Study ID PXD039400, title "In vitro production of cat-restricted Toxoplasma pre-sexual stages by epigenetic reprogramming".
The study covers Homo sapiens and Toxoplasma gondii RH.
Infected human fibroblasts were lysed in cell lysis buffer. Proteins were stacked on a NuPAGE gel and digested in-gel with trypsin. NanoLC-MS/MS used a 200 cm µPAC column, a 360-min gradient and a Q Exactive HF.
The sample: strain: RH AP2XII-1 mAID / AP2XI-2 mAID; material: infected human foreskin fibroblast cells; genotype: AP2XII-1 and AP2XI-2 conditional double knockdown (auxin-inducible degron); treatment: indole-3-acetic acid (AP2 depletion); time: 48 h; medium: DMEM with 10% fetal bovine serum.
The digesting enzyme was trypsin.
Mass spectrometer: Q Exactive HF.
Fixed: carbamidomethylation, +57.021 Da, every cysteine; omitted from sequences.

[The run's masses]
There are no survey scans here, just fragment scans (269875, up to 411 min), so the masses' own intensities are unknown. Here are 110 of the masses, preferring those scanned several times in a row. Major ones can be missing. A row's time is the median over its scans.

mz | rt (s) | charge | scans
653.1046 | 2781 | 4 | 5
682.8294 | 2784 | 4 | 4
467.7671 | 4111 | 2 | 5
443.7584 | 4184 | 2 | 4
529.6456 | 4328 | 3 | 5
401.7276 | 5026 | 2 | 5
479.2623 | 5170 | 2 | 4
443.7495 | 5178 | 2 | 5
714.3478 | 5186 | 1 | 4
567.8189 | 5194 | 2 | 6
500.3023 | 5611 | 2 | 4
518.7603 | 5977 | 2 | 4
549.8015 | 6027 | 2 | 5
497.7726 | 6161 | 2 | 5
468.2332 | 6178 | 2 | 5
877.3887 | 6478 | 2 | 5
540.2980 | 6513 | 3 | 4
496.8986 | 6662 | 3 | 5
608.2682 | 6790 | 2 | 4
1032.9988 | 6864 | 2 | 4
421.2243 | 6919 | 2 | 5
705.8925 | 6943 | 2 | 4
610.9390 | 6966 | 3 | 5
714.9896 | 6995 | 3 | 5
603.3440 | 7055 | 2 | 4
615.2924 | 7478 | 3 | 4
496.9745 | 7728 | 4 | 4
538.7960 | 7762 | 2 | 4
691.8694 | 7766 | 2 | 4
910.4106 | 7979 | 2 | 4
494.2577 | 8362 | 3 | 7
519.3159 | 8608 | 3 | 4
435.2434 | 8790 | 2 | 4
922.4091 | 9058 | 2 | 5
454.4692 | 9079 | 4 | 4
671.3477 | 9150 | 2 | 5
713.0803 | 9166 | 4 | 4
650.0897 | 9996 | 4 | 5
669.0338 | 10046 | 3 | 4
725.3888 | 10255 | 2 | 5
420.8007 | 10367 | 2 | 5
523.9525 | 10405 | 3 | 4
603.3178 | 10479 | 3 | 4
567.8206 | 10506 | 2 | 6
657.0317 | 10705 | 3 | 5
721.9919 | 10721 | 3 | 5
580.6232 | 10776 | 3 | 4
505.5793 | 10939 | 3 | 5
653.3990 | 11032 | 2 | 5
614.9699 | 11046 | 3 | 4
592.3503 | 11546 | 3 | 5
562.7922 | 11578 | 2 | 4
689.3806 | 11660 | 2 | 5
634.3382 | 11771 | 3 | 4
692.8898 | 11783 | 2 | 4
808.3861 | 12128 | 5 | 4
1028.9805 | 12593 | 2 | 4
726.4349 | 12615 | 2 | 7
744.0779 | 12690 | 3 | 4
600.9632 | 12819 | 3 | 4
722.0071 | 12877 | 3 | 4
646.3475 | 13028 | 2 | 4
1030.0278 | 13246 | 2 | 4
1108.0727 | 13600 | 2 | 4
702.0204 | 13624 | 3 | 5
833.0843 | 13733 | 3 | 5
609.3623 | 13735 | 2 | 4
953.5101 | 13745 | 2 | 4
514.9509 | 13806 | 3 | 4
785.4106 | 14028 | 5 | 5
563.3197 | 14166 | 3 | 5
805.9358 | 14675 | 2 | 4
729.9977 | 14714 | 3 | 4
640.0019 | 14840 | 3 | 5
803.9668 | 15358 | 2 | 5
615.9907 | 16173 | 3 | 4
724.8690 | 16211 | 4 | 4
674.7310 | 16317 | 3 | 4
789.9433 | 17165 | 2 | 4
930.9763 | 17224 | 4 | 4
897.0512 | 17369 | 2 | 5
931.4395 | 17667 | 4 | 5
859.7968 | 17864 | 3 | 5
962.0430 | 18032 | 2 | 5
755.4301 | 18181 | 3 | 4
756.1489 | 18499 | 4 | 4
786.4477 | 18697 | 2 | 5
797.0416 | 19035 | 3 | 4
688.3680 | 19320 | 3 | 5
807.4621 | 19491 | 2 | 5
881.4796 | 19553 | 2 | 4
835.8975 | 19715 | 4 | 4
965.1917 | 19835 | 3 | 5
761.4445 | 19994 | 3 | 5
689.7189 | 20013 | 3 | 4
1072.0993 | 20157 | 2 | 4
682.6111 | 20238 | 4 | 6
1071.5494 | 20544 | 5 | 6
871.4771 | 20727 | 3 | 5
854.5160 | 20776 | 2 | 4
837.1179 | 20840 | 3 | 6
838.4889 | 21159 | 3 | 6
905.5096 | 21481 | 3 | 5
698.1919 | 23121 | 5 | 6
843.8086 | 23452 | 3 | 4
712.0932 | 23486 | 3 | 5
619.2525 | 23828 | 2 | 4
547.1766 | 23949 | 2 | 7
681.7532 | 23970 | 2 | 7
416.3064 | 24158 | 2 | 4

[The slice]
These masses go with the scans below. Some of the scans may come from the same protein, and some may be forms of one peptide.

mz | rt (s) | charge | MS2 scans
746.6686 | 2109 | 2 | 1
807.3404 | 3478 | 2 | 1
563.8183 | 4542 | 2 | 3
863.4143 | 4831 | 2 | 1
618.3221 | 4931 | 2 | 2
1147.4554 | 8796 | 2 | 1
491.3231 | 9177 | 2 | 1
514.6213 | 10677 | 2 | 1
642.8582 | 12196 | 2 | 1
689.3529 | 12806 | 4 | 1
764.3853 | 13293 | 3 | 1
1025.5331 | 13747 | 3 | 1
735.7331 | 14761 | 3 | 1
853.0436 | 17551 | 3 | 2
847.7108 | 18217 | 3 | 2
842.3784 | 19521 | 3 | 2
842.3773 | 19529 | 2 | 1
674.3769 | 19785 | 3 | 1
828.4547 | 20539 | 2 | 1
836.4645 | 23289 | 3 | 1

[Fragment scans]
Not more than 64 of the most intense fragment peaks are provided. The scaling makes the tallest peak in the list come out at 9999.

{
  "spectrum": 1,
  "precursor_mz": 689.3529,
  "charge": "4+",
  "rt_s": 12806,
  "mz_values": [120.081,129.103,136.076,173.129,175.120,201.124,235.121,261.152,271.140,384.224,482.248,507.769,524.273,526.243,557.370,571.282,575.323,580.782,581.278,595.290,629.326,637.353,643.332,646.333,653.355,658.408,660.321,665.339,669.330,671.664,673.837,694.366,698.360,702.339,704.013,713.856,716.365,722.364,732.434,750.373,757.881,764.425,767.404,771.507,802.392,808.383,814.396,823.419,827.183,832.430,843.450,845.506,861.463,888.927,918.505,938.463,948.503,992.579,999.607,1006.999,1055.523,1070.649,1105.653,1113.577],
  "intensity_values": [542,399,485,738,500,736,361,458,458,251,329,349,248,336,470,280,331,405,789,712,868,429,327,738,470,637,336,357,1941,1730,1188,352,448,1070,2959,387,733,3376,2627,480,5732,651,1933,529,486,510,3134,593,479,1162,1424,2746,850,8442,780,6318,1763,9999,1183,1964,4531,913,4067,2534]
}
Putative peptide: SLLPSFPHVFDAPSVSASSGVERPDR
P(correct): 90%
Protein: Protein transport protein SEC31 (BN1205_014910, A0A125YQS3, Toxoplasma gondii)
Peak identities: [(888.927, "y17²⁺"), (938.463, "y18²⁺"), (757.881, "y15²⁺"), (1055.523, "y20²⁺"), (722.364, "y14²⁺"), (814.396, "y23³⁺"), (704.013, "y20³⁺"), (1006.999, "y19²⁺"), (671.664, "y19³⁺"), (673.837, "y13²⁺"), (832.430, "b16-H2O²⁺"), (861.463, "b8-H2O"), (173.129, "a2"), (201.124, "b2"), (120.081, "imm F"), (175.120, "y1"), (580.782, "y11²⁺"), (713.856, "y14-NH3²⁺"), (235.121, "PH internal"), (665.339, "PSFPHV internal")]

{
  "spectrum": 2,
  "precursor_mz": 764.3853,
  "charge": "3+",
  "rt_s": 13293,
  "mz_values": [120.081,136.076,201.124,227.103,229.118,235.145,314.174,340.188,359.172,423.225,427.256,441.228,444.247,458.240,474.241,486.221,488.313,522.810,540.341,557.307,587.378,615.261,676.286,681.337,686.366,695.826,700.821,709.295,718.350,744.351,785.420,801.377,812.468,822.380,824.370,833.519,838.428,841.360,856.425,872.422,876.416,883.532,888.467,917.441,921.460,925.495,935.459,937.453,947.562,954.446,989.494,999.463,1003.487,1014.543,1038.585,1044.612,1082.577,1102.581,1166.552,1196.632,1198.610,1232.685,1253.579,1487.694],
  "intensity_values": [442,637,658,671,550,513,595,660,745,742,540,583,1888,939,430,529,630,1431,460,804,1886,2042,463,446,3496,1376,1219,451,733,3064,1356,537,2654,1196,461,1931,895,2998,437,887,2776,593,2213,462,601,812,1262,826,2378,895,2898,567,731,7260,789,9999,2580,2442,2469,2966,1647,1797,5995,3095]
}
Putative peptide: none found

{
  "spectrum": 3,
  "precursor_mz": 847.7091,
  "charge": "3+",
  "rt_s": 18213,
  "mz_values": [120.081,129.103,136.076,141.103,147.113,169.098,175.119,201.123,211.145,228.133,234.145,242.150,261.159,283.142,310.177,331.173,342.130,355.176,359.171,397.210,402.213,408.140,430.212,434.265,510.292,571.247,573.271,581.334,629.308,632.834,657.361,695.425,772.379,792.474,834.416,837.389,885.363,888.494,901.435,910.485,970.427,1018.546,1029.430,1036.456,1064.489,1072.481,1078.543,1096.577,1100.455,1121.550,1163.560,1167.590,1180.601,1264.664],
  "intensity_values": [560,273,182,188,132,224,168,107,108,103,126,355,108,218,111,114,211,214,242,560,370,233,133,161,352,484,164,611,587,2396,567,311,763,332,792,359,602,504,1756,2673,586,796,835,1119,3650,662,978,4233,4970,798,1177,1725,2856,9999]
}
Putative peptide: DMM(+15.99)THGPVSGAFMVYEDFLSYK
P(correct): 70%
Close rivals: DM(+15.99)MTHGPVSGAFMVYEDFLSYK, probability 30%
Protein: Cathepsin B (BN1205_002170, B6KHH7, Toxoplasma gondii)
Peak identities (first sequence): [(1100.455, "b11"), (1064.489, "y8"), (901.435, "y7"), (1163.560, "y9"), (1036.456, "b11-CH4SO"), (772.379, "y6"), (885.363, "b8"), (657.361, "y5"), (397.210, "y3"), (120.081, "imm F"), (510.292, "y4"), (129.103, "y1-H2O"), (408.140, "YED internal"), (136.076, "imm Y"), (147.113, "y1"), (310.177, "y2")]

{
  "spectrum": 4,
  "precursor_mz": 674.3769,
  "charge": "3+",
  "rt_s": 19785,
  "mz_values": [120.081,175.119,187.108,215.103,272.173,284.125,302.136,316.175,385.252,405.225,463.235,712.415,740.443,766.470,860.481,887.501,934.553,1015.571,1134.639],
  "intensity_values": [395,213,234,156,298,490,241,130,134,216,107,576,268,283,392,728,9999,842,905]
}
Putative peptide: HPVAPPLFFQFQNLIPR
P(correct): 99%
Protein: Protein transport protein SEC31 (BN1205_014910, A0A125YQS3, Toxoplasma gondii)
Peak identities: [(1015.571, "y8"), (712.415, "b7"), (120.081, "imm F"), (272.173, "y2"), (740.443, "y6"), (405.225, "b4"), (175.119, "y1"), (385.252, "y3"), (316.175, "b3-H2O")]

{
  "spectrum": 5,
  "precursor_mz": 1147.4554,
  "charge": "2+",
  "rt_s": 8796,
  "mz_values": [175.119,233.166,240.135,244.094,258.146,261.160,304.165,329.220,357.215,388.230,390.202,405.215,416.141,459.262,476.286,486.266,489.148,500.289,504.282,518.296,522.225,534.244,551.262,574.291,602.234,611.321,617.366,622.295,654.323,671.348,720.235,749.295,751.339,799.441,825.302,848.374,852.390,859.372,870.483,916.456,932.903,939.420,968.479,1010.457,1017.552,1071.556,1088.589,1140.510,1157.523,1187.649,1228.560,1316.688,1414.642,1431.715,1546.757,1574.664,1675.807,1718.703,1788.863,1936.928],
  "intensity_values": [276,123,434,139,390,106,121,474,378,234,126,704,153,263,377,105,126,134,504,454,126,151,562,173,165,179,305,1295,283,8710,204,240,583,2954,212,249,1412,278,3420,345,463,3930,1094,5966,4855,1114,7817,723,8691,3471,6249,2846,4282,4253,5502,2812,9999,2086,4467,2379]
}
Putative peptide: DQGDCGSCWAFASTEAFNDR
P(correct): 99%
Protein: Cathepsin B (BN1205_002170, B6KHH7, Toxoplasma gondii)
Peak identities: [(1157.523, "y10"), (1228.560, "y11"), (1010.457, "y9"), (1414.642, "y12"), (939.420, "y8"), (1574.664, "y13"), (1718.703, "y15"), (852.390, "y7"), (622.295, "y5"), (1140.510, "y10-NH3"), (751.339, "y6"), (551.262, "y4"), (175.119, "y1"), (720.235, "b7"), (416.141, "b4"), (244.094, "b2")]

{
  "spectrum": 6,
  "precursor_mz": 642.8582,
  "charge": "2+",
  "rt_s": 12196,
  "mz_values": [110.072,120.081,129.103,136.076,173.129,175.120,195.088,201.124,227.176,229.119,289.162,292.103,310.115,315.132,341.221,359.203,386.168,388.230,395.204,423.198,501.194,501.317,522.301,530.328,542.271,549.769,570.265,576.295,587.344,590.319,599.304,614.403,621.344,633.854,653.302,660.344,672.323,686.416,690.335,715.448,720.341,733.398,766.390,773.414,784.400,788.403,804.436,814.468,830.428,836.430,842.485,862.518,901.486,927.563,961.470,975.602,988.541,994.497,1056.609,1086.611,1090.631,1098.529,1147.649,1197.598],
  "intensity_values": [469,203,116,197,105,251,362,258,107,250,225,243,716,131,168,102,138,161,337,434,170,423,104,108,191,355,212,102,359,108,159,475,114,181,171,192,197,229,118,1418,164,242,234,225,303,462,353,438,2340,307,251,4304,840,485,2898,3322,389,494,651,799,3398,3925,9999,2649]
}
Putative peptide: HGDIFTILVGGR
P(correct): 99%
Protein: Prostacyclin synthase (PTGIS, Q16647, Homo sapiens)
Peak identities: [(1147.649, "y11"), (862.518, "y8"), (1090.631, "y10"), (975.602, "y9"), (715.448, "y7"), (310.115, "b3"), (614.403, "y6"), (110.072, "imm H"), (423.198, "b4"), (501.317, "y5"), (195.088, "b2"), (395.204, "a4"), (784.400, "b7"), (175.120, "y1"), (292.103, "b3-H2O"), (766.390, "b7-H2O"), (289.162, "y3"), (570.265, "b5"), (120.081, "imm F"), (542.271, "a5"), (633.854, "parent-H2O²⁺"), (653.302, "b6-H2O"), (388.230, "y4"), (227.176, "IL internal")]
Probable co-eluting peptide: LDAENAIVHMGGQWLGGR [z=3] - b2 229.119, y8 830.428, y9 961.470, y10 1098.529, y11 1197.598

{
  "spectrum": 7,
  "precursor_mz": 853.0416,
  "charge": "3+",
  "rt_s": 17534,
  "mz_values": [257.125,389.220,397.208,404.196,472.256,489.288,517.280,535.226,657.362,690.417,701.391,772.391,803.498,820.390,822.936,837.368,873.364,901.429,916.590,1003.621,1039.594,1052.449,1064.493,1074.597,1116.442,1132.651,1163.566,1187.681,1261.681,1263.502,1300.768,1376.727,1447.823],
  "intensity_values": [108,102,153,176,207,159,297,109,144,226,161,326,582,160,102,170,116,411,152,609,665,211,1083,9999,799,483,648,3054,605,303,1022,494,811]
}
Putative peptide: DM(+15.99)M(+15.99)THGPVSGAFMVYEDFLSYK
P(correct): 85%
Close rivals: something else, probability 15%
Protein: Cathepsin B (BN1205_002170, B6KHH7, Toxoplasma gondii)
Peak identities: [(1064.493, "y8"), (1116.442, "b11"), (1163.566, "y9"), (901.429, "y7"), (772.391, "y6"), (1263.502, "b12"), (1052.449, "b11-CH4SO"), (397.208, "y3"), (657.362, "y5")]
Probable co-eluting peptide: GAQFLLPYINLEGIR [z=2] - b3 257.125, b4 404.196, b5 517.280, y6 701.391, y9 1074.597, y10 1187.681, y11 1300.768, y12 1447.823

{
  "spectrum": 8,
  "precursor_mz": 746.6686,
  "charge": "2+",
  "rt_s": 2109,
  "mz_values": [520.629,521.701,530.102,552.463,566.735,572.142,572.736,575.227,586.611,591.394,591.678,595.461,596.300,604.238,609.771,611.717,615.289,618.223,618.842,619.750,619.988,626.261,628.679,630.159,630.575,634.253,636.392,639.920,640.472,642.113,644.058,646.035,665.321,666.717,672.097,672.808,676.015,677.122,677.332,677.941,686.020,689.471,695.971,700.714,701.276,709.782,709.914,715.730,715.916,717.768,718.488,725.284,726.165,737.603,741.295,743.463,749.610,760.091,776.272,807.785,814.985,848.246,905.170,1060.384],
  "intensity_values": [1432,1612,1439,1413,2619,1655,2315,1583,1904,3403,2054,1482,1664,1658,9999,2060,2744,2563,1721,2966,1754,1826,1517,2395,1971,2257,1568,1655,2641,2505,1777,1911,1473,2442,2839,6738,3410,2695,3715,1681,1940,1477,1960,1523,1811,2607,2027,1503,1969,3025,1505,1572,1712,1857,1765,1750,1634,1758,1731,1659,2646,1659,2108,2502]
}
Putative peptide: unassigned

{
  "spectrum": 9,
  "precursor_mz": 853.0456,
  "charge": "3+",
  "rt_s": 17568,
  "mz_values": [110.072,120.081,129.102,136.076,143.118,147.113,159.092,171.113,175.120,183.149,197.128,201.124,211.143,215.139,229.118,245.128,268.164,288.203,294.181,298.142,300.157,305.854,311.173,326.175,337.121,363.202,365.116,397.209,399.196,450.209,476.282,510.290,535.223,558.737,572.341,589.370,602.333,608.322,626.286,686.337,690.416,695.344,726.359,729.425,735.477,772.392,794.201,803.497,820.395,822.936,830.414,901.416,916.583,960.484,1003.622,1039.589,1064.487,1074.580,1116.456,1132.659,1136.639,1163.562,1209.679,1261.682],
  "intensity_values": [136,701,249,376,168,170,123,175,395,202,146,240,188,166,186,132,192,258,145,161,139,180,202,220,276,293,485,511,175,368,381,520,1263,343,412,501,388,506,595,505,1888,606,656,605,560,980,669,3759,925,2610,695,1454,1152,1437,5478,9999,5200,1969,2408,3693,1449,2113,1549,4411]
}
The same precursor as scan 7. Shared peaks include that scan's b11, y3, y6, y7, y8 and y9.
Putative peptide: DM(+15.99)M(+15.99)THGPVSGAFMVYEDFLSYK
P(correct): 85%
Close rivals: something else, probability 15%
Protein: Cathepsin B (BN1205_002170, B6KHH7, Toxoplasma gondii)
Peak identities: [(1064.487, "y8"), (1116.456, "b11"), (1163.562, "y9"), (901.416, "y7"), (772.392, "y6"), (120.081, "imm F"), (510.290, "y4"), (397.209, "y3"), (136.076, "imm Y"), (558.737, "b11²⁺"), (129.102, "y1-H2O"), (147.113, "y1"), (110.072, "imm H")]
Probable co-eluting peptide: GLGTDEESILTLLTSR [z=2] - b2 171.113, y1 175.120, y3 363.202, y4 476.282, y5 589.370, y6 690.416, y7 803.497, y8 916.583, y9 1003.622, y10 1132.659

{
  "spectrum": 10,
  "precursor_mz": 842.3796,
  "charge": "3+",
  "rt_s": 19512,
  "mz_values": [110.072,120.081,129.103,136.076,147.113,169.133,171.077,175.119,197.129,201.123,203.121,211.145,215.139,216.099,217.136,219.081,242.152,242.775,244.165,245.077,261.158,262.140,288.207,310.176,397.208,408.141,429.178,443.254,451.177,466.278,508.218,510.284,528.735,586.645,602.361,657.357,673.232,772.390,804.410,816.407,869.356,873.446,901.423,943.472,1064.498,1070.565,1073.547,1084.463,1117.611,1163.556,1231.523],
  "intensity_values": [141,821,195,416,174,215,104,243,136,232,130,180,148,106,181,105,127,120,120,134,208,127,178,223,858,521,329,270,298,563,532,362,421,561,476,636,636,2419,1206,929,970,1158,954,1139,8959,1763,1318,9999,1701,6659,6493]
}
Compared with scan 7, the neutral mass is about 31.99 Da lighter. Shared peaks include scan 7's y3, y5, y6, y7, y8 and y9. Moved by the same mass: scan 7's b11 to 1084.463, b12 to 1231.523.
Putative peptide: DMMTHGPVSGAFMVYEDFLSYK
P(correct): 99%
Protein: Cathepsin B (BN1205_002170, B6KHH7, Toxoplasma gondii)
Peak identities: [(1084.463, "b11"), (1064.498, "y8"), (1163.556, "y9"), (1231.523, "b12"), (772.390, "y6"), (869.356, "b8"), (901.423, "y7"), (397.208, "y3"), (120.081, "imm F"), (657.357, "y5"), (673.232, "b6"), (408.141, "YED internal"), (136.076, "imm Y"), (510.284, "y4"), (201.123, "LS internal"), (310.176, "y2"), (169.133, "PV-CO internal"), (261.158, "FL internal"), (129.103, "y1-H2O"), (147.113, "y1"), (110.072, "imm H"), (197.129, "PV internal"), (245.077, "ED internal"), (216.099, "SGA internal"), (219.081, "a2")]

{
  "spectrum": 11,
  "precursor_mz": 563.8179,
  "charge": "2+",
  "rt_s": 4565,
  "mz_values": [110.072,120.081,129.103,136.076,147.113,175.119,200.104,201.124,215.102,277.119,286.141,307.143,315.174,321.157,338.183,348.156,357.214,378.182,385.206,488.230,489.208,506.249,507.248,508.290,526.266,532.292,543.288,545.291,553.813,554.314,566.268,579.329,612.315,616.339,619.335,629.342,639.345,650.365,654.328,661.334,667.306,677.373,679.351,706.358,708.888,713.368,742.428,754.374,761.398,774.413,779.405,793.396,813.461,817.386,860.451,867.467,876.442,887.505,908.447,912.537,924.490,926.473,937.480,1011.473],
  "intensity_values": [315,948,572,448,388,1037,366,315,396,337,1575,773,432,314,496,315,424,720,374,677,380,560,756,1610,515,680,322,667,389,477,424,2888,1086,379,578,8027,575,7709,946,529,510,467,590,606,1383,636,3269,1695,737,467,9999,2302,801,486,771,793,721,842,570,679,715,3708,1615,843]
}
Putative peptide: not identified

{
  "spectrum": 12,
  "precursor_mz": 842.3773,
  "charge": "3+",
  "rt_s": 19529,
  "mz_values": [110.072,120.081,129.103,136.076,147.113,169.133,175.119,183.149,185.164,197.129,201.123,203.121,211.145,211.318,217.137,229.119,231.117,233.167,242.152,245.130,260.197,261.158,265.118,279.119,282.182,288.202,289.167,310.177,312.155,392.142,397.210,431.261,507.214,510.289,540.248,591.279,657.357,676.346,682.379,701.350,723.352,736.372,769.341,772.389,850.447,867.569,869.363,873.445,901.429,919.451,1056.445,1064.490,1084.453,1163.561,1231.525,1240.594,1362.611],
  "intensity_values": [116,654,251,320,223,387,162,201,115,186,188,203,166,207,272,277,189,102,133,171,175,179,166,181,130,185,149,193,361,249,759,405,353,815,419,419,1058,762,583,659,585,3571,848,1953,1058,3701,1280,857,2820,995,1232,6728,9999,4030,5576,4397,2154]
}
Same precursor as scan 10 and at about the same time. Shared peaks include that scan's y2, y3, y4, y5, y6, y7, y8 and y9.
Putative peptide: DMMTHGPVSGAFMVYEDFLSYK
P(correct): 99%
Protein: Cathepsin B (BN1205_002170, B6KHH7, Toxoplasma gondii)
Peak identities: [(1084.453, "b11"), (1064.490, "y8"), (1231.525, "b12"), (1163.561, "y9"), (901.429, "y7"), (772.389, "y6"), (869.363, "b8"), (657.357, "y5"), (510.289, "y4"), (397.210, "y3"), (120.081, "imm F"), (169.133, "PV-CO internal"), (507.214, "b10²⁺"), (136.076, "imm Y"), (129.103, "y1-H2O"), (392.142, "EDF internal"), (147.113, "y1"), (203.121, "MV-CO internal"), (310.177, "y2"), (231.117, "MV internal"), (201.123, "LS internal"), (197.129, "PV internal"), (261.158, "FL internal"), (110.072, "imm H"), (233.167, "FL-CO internal")]

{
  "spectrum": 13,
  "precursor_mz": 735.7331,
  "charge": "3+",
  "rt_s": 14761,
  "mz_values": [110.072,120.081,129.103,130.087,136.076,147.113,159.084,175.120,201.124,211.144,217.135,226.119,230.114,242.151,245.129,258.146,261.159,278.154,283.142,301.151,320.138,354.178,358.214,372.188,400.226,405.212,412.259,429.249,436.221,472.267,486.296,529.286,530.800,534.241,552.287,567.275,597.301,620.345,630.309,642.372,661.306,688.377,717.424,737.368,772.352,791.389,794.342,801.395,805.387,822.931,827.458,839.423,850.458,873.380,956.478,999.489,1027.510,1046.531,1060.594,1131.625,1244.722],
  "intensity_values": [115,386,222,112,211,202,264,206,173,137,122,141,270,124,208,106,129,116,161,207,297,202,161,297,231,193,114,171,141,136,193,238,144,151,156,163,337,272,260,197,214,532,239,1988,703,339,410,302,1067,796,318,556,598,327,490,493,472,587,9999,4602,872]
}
Putative peptide: SAAAAVASSPFLAPLLHAEAGPR isolated at M+1
P(correct): 90%
Protein: Protein transport protein SEC31 (BN1205_014910, A0A125YQS3, Toxoplasma gondii)
Peak identities: [(1060.594, "y10"), (1131.625, "y11"), (737.368, "y7"), (1244.722, "y12"), (850.458, "y8"), (120.081, "imm F"), (372.188, "b5"), (230.114, "b3"), (400.226, "y4"), (245.129, "PF internal"), (301.151, "b4"), (175.120, "y1"), (354.178, "b5-H2O"), (429.249, "PFLA internal"), (283.142, "b4-H2O"), (358.214, "PFL internal"), (530.800, "y10²⁺"), (226.119, "AGP internal"), (211.144, "PL internal"), (261.159, "FL internal"), (242.151, "AAV internal"), (217.135, "PF-CO internal"), (110.072, "imm H"), (258.146, "VAS internal")]

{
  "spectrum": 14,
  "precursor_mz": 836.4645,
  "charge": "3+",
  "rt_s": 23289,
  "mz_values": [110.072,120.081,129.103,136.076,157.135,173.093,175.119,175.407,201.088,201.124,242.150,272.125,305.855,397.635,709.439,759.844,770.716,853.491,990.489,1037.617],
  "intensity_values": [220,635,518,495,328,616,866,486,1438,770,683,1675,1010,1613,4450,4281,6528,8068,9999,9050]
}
Putative peptide: AEAVSLFELLLHM(+15.99)LAGSPLPVQR
P(correct): 90%
Protein: Protein transport protein SEC31 (BN1205_014910, A0A125YQS3, Toxoplasma gondii)
Peak identities: [(1037.617, "y10"), (853.491, "y8"), (709.439, "y6"), (272.125, "b3"), (201.088, "b2"), (175.119, "y1"), (201.124, "SL internal"), (242.150, "LAG internal"), (120.081, "imm F"), (173.093, "a2"), (110.072, "imm H")]

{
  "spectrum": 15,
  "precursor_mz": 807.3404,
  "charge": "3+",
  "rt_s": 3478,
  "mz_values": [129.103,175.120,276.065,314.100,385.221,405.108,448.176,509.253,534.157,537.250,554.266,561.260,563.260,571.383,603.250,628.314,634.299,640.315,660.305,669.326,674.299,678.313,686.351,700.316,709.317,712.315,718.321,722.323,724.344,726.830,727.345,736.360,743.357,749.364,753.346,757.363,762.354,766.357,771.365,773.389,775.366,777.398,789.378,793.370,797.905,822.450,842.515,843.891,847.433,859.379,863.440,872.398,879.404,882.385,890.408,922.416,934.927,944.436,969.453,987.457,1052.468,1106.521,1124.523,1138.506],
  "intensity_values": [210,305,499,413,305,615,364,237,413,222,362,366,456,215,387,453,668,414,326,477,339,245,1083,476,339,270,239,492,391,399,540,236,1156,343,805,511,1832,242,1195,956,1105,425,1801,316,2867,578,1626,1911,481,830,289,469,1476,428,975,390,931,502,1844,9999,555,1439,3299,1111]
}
Putative peptide: DCEEQAYADNVHPFDQDTHK isolated at M+1
P(correct): 98%
Protein: Cathepsin B (BN1205_002170, B6KHH7, Toxoplasma gondii)
Peak identities: [(987.457, "y8"), (1124.523, "y9"), (843.891, "y14²⁺"), (969.453, "y8-H2O"), (762.354, "y13²⁺"), (879.404, "y15²⁺"), (1106.521, "y9-H2O"), (890.408, "y7"), (934.927, "y16-NH3²⁺"), (753.346, "y13-H2O²⁺"), (405.108, "b3"), (276.065, "b2"), (669.326, "y11²⁺"), (872.398, "y7-H2O"), (628.314, "y5"), (534.157, "b4"), (726.830, "y12²⁺"), (603.250, "PFDQD internal"), (660.305, "y11-H2O²⁺"), (385.221, "y3"), (718.321, "y12-NH3²⁺"), (129.103, "y1-H2O")]

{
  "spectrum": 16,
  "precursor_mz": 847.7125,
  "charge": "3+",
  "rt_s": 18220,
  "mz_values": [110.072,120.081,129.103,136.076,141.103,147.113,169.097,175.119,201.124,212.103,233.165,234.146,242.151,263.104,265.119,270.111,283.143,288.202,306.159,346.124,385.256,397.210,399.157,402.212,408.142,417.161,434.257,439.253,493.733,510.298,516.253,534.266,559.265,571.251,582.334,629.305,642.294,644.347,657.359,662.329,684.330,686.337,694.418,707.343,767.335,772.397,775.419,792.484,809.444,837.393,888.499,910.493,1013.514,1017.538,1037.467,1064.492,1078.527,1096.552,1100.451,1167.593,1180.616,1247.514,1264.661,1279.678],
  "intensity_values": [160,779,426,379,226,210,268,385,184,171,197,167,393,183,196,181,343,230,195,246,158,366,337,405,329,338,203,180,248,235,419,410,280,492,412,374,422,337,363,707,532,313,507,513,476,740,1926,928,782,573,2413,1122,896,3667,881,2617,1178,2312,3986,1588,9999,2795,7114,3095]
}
Compared with scan 7, the neutral mass is about 15.99 Da lighter. The peaks in common include scan 7's y3, y5, y6 and y8. Shifted by that mass: that scan's b11 to 1100.451, b12 to 1247.514.
Putative peptide: DMM(+15.99)THGPVSGAFMVYEDFLSYK
P(correct): 60%
Close rivals: DM(+15.99)MTHGPVSGAFMVYEDFLSYK, probability 30%
Protein: Cathepsin B (BN1205_002170, B6KHH7, Toxoplasma gondii)
Peak identities (first sequence): [(1100.451, "b11"), (1247.514, "b12"), (1064.492, "y8"), (120.081, "imm F"), (772.397, "y6"), (129.103, "y1-H2O"), (136.076, "imm Y"), (397.210, "y3"), (657.359, "y5"), (510.298, "y4"), (147.113, "y1"), (110.072, "imm H")]

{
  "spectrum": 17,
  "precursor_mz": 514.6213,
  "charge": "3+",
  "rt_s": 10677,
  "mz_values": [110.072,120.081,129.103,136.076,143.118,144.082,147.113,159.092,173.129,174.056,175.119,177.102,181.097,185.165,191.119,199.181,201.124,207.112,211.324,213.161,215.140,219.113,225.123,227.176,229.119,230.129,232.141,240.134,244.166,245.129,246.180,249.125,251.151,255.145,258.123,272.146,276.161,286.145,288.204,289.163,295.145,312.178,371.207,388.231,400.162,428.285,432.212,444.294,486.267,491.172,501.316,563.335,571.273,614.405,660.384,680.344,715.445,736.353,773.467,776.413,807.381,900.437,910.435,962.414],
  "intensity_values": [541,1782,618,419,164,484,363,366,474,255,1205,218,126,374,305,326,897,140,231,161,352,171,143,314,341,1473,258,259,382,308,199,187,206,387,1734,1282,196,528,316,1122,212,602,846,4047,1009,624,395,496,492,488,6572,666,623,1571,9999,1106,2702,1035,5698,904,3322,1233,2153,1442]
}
Compared with scan 6, this peptide measures about 257.14 Da heavier. Recurring here: scan 6's y1, y3, y4, y5, y6 and y7. Shifted by that mass: scan 6's b4 to 680.344 (b6 here).
Putative peptide: EKHGDIFTILVGGR
P(correct): 99%
Protein: Prostacyclin synthase (PTGIS, Q16647, Homo sapiens)
Peak identities: [(501.316, "y5"), (388.231, "y4"), (715.445, "y7"), (120.081, "imm F"), (614.405, "y6"), (175.119, "y1"), (289.163, "y3"), (680.344, "b6"), (371.207, "y4-NH3"), (110.072, "imm H"), (240.134, "b2-H2O"), (232.141, "y2")]

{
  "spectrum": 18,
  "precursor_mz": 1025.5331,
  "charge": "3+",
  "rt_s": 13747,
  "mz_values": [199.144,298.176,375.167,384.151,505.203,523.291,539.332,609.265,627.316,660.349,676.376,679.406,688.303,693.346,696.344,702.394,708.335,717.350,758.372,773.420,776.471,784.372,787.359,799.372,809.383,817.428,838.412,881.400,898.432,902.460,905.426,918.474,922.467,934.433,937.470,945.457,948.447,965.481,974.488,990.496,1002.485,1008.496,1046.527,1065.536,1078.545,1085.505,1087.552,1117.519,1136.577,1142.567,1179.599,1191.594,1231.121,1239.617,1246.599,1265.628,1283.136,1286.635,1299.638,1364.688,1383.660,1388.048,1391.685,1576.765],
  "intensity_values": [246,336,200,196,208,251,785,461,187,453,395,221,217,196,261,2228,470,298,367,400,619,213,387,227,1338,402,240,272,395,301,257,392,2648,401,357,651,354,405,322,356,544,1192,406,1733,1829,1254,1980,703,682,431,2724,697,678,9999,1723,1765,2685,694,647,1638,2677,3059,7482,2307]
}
Putative peptide: VVTPLSPPTNLHLEANPDTGVLTVSW(+31.99)ER
P(correct): 40%
Close rivals: something else, probability 60%
Protein: Fibronectin (FN1, P02751, Homo sapiens), if the peptide is right
Peak identities: [(1239.617, "y22²⁺"), (1391.685, "y12"), (1179.599, "y10"), (1283.136, "y23²⁺"), (922.467, "y7"), (1576.765, "y14"), (1078.545, "y9"), (809.383, "y6"), (1231.121, "y22-NH3²⁺"), (708.335, "y5"), (609.265, "y4"), (660.349, "PPTNLH internal"), (1142.567, "y20²⁺"), (676.376, "PTNLHL internal"), (298.176, "VTP internal"), (696.344, "y12²⁺"), (523.291, "PPTNL internal"), (199.144, "b2"), (505.203, "y3-NH3")]

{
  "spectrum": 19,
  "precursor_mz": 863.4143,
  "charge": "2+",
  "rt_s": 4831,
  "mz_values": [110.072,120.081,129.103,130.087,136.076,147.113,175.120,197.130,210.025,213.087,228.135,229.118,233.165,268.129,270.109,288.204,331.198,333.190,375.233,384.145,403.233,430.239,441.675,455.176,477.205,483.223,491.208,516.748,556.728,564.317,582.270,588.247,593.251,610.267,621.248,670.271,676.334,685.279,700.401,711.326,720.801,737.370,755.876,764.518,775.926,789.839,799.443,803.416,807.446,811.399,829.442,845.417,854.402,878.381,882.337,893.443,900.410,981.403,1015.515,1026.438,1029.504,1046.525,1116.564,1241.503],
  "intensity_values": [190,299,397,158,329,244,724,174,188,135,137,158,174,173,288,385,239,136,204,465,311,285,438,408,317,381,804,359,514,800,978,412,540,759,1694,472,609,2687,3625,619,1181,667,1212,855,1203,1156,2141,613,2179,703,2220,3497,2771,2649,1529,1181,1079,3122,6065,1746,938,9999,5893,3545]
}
Putative peptide: TGEGAGHTWEPEVSLR
P(correct): 90%
Protein: Cathepsin B (BN1205_002170, B6KHH7, Toxoplasma gondii)
Peak identities: [(1015.515, "y8"), (1116.564, "y9"), (700.401, "y6"), (854.402, "parent-H2O²⁺"), (829.442, "y7"), (1026.438, "b10"), (610.267, "b7"), (175.120, "y1"), (288.204, "y2"), (270.109, "b3-H2O"), (375.233, "y3"), (110.072, "imm H")]

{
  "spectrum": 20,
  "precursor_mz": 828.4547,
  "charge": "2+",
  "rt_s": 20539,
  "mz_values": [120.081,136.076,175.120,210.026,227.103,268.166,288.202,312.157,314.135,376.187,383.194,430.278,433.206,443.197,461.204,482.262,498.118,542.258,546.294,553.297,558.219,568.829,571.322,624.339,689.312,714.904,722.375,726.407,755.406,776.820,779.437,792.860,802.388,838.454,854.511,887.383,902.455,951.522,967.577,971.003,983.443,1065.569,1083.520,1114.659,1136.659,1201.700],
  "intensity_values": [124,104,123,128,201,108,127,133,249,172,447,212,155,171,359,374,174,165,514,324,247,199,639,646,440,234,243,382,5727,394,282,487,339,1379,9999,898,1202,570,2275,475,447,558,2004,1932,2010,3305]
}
Putative peptide: IDPESFLPLVDALAR
P(correct): 90%
Protein: Protein transport protein SEC31 (BN1205_014910, A0A125YQS3, Toxoplasma gondii)
Peak identities: [(854.511, "y8"), (1201.700, "y11"), (967.577, "y9"), (1114.659, "y10"), (689.312, "b6"), (461.204, "PESF internal"), (802.388, "b7"), (314.135, "PES internal"), (430.278, "y4"), (227.103, "PE internal"), (120.081, "imm F"), (175.120, "y1")]

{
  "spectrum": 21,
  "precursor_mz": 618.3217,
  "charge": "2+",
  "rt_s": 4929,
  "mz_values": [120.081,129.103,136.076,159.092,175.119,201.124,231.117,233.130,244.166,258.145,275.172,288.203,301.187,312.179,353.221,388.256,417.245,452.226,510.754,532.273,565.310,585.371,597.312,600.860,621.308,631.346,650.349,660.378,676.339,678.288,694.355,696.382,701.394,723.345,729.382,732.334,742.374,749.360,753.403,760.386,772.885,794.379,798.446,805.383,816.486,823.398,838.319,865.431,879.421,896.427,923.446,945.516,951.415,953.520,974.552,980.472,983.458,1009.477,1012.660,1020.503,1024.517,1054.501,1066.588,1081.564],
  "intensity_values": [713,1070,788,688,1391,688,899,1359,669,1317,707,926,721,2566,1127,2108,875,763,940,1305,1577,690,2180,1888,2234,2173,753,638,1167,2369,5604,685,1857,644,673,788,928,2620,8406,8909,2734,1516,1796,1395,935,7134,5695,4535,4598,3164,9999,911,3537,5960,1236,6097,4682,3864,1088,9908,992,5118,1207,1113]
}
Putative peptide: LTPYEVDELR isolated at M+1
P(correct): 90%
Peak identities: [(923.446, "y7"), (1020.503, "y8"), (760.386, "y6"), (631.346, "y5"), (175.119, "y1"), (532.273, "y4"), (510.754, "y8²⁺"), (742.374, "y6-H2O"), (288.203, "y2"), (417.245, "y3"), (136.076, "imm Y")]

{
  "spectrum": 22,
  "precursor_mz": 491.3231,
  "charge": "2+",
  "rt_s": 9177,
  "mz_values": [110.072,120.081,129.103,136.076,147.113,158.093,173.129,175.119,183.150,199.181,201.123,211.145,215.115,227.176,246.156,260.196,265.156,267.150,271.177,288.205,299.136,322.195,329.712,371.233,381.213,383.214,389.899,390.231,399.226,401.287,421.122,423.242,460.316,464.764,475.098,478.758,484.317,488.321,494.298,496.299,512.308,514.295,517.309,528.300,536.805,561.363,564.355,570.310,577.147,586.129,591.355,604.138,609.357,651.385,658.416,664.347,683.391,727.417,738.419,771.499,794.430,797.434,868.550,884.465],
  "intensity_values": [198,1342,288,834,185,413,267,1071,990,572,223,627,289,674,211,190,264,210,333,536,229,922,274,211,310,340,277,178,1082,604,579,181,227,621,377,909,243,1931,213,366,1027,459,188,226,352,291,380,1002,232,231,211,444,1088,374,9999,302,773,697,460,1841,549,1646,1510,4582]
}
Putative peptide: IPLPTSLIK
P(correct): 99%
Protein: Protein transport protein SEC31 (BN1205_014910, A0A125YQS3, Toxoplasma gondii)
Peak identities: [(658.416, "y6"), (771.499, "y7"), (868.550, "y8"), (609.357, "b6"), (399.226, "LPTS internal"), (512.308, "PTSLI internal"), (183.150, "a2"), (211.145, "b2"), (561.363, "y5"), (129.103, "y1-H2O"), (329.712, "y6²⁺"), (460.316, "y4"), (591.355, "b6-H2O"), (260.196, "y2"), (147.113, "y1")]

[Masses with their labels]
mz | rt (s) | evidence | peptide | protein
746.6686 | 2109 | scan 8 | unlabelled | -
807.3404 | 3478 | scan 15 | DCEEQAYADNVHPFDQDTHK isolated at M+1 | Cathepsin B (B6KHH7)
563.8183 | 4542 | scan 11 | unlabelled | -
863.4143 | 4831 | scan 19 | TGEGAGHTWEPEVSLR | Cathepsin B (B6KHH7)
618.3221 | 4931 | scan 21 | LTPYEVDELR isolated at M+1 | -
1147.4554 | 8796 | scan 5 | DQGDCGSCWAFASTEAFNDR | Cathepsin B (B6KHH7)
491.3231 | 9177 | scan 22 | IPLPTSLIK | Protein transport protein SEC31 (A0A125YQS3)
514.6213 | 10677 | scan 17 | EKHGDIFTILVGGR | PTGIS
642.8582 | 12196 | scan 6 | HGDIFTILVGGR | PTGIS
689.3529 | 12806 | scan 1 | SLLPSFPHVFDAPSVSASSGVERPDR | Protein transport protein SEC31 (A0A125YQS3)
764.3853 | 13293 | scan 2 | unlabelled | -
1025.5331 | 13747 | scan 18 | VVTPLSPPTNLHLEANPDTGVLTVSW(+31.99)ER (only a guess) | FN1, if the peptide is right
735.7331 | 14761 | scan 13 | SAAAAVASSPFLAPLLHAEAGPR isolated at M+1 | Protein transport protein SEC31 (A0A125YQS3)
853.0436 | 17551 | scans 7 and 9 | DM(+15.99)M(+15.99)THGPVSGAFMVYEDFLSYK | Cathepsin B (B6KHH7)
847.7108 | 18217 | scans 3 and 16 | DMM(+15.99)THGPVSGAFMVYEDFLSYK (site uncertain) | Cathepsin B (B6KHH7)
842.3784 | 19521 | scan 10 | DMMTHGPVSGAFMVYEDFLSYK | Cathepsin B (B6KHH7)
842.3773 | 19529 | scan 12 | DMMTHGPVSGAFMVYEDFLSYK | Cathepsin B (B6KHH7)
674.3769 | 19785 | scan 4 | HPVAPPLFFQFQNLIPR | Protein transport protein SEC31 (A0A125YQS3)
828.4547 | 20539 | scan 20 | IDPESFLPLVDALAR | Protein transport protein SEC31 (A0A125YQS3)
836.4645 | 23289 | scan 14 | AEAVSLFELLLHM(+15.99)LAGSPLPVQR | Protein transport protein SEC31 (A0A125YQS3)

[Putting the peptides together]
- Scans 1, 4, 13, 14, 20 and 22: 6 peptides of Protein transport protein SEC31 (BN1205_014910, A0A125YQS3, Toxoplasma gondii). These scans cover residues 165-187, 439-464, 496-510, 1100-1116, 1618-1626 and 2103-2125 of its 2746 residues.
- Scans 3, 5, 7, 9, 10, 12, 15, 16 and 19: 4 peptides of Cathepsin B (BN1205_002170, B6KHH7, Toxoplasma gondii). These scans cover residues 217-232, 299-318, 416-435 and 451-472 of its 572 residues.
- Scans 6 and 17: 2 peptides of Prostacyclin synthase (PTGIS, Q16647, Homo sapiens). These scans cover residues 59-72 of its 500 residues.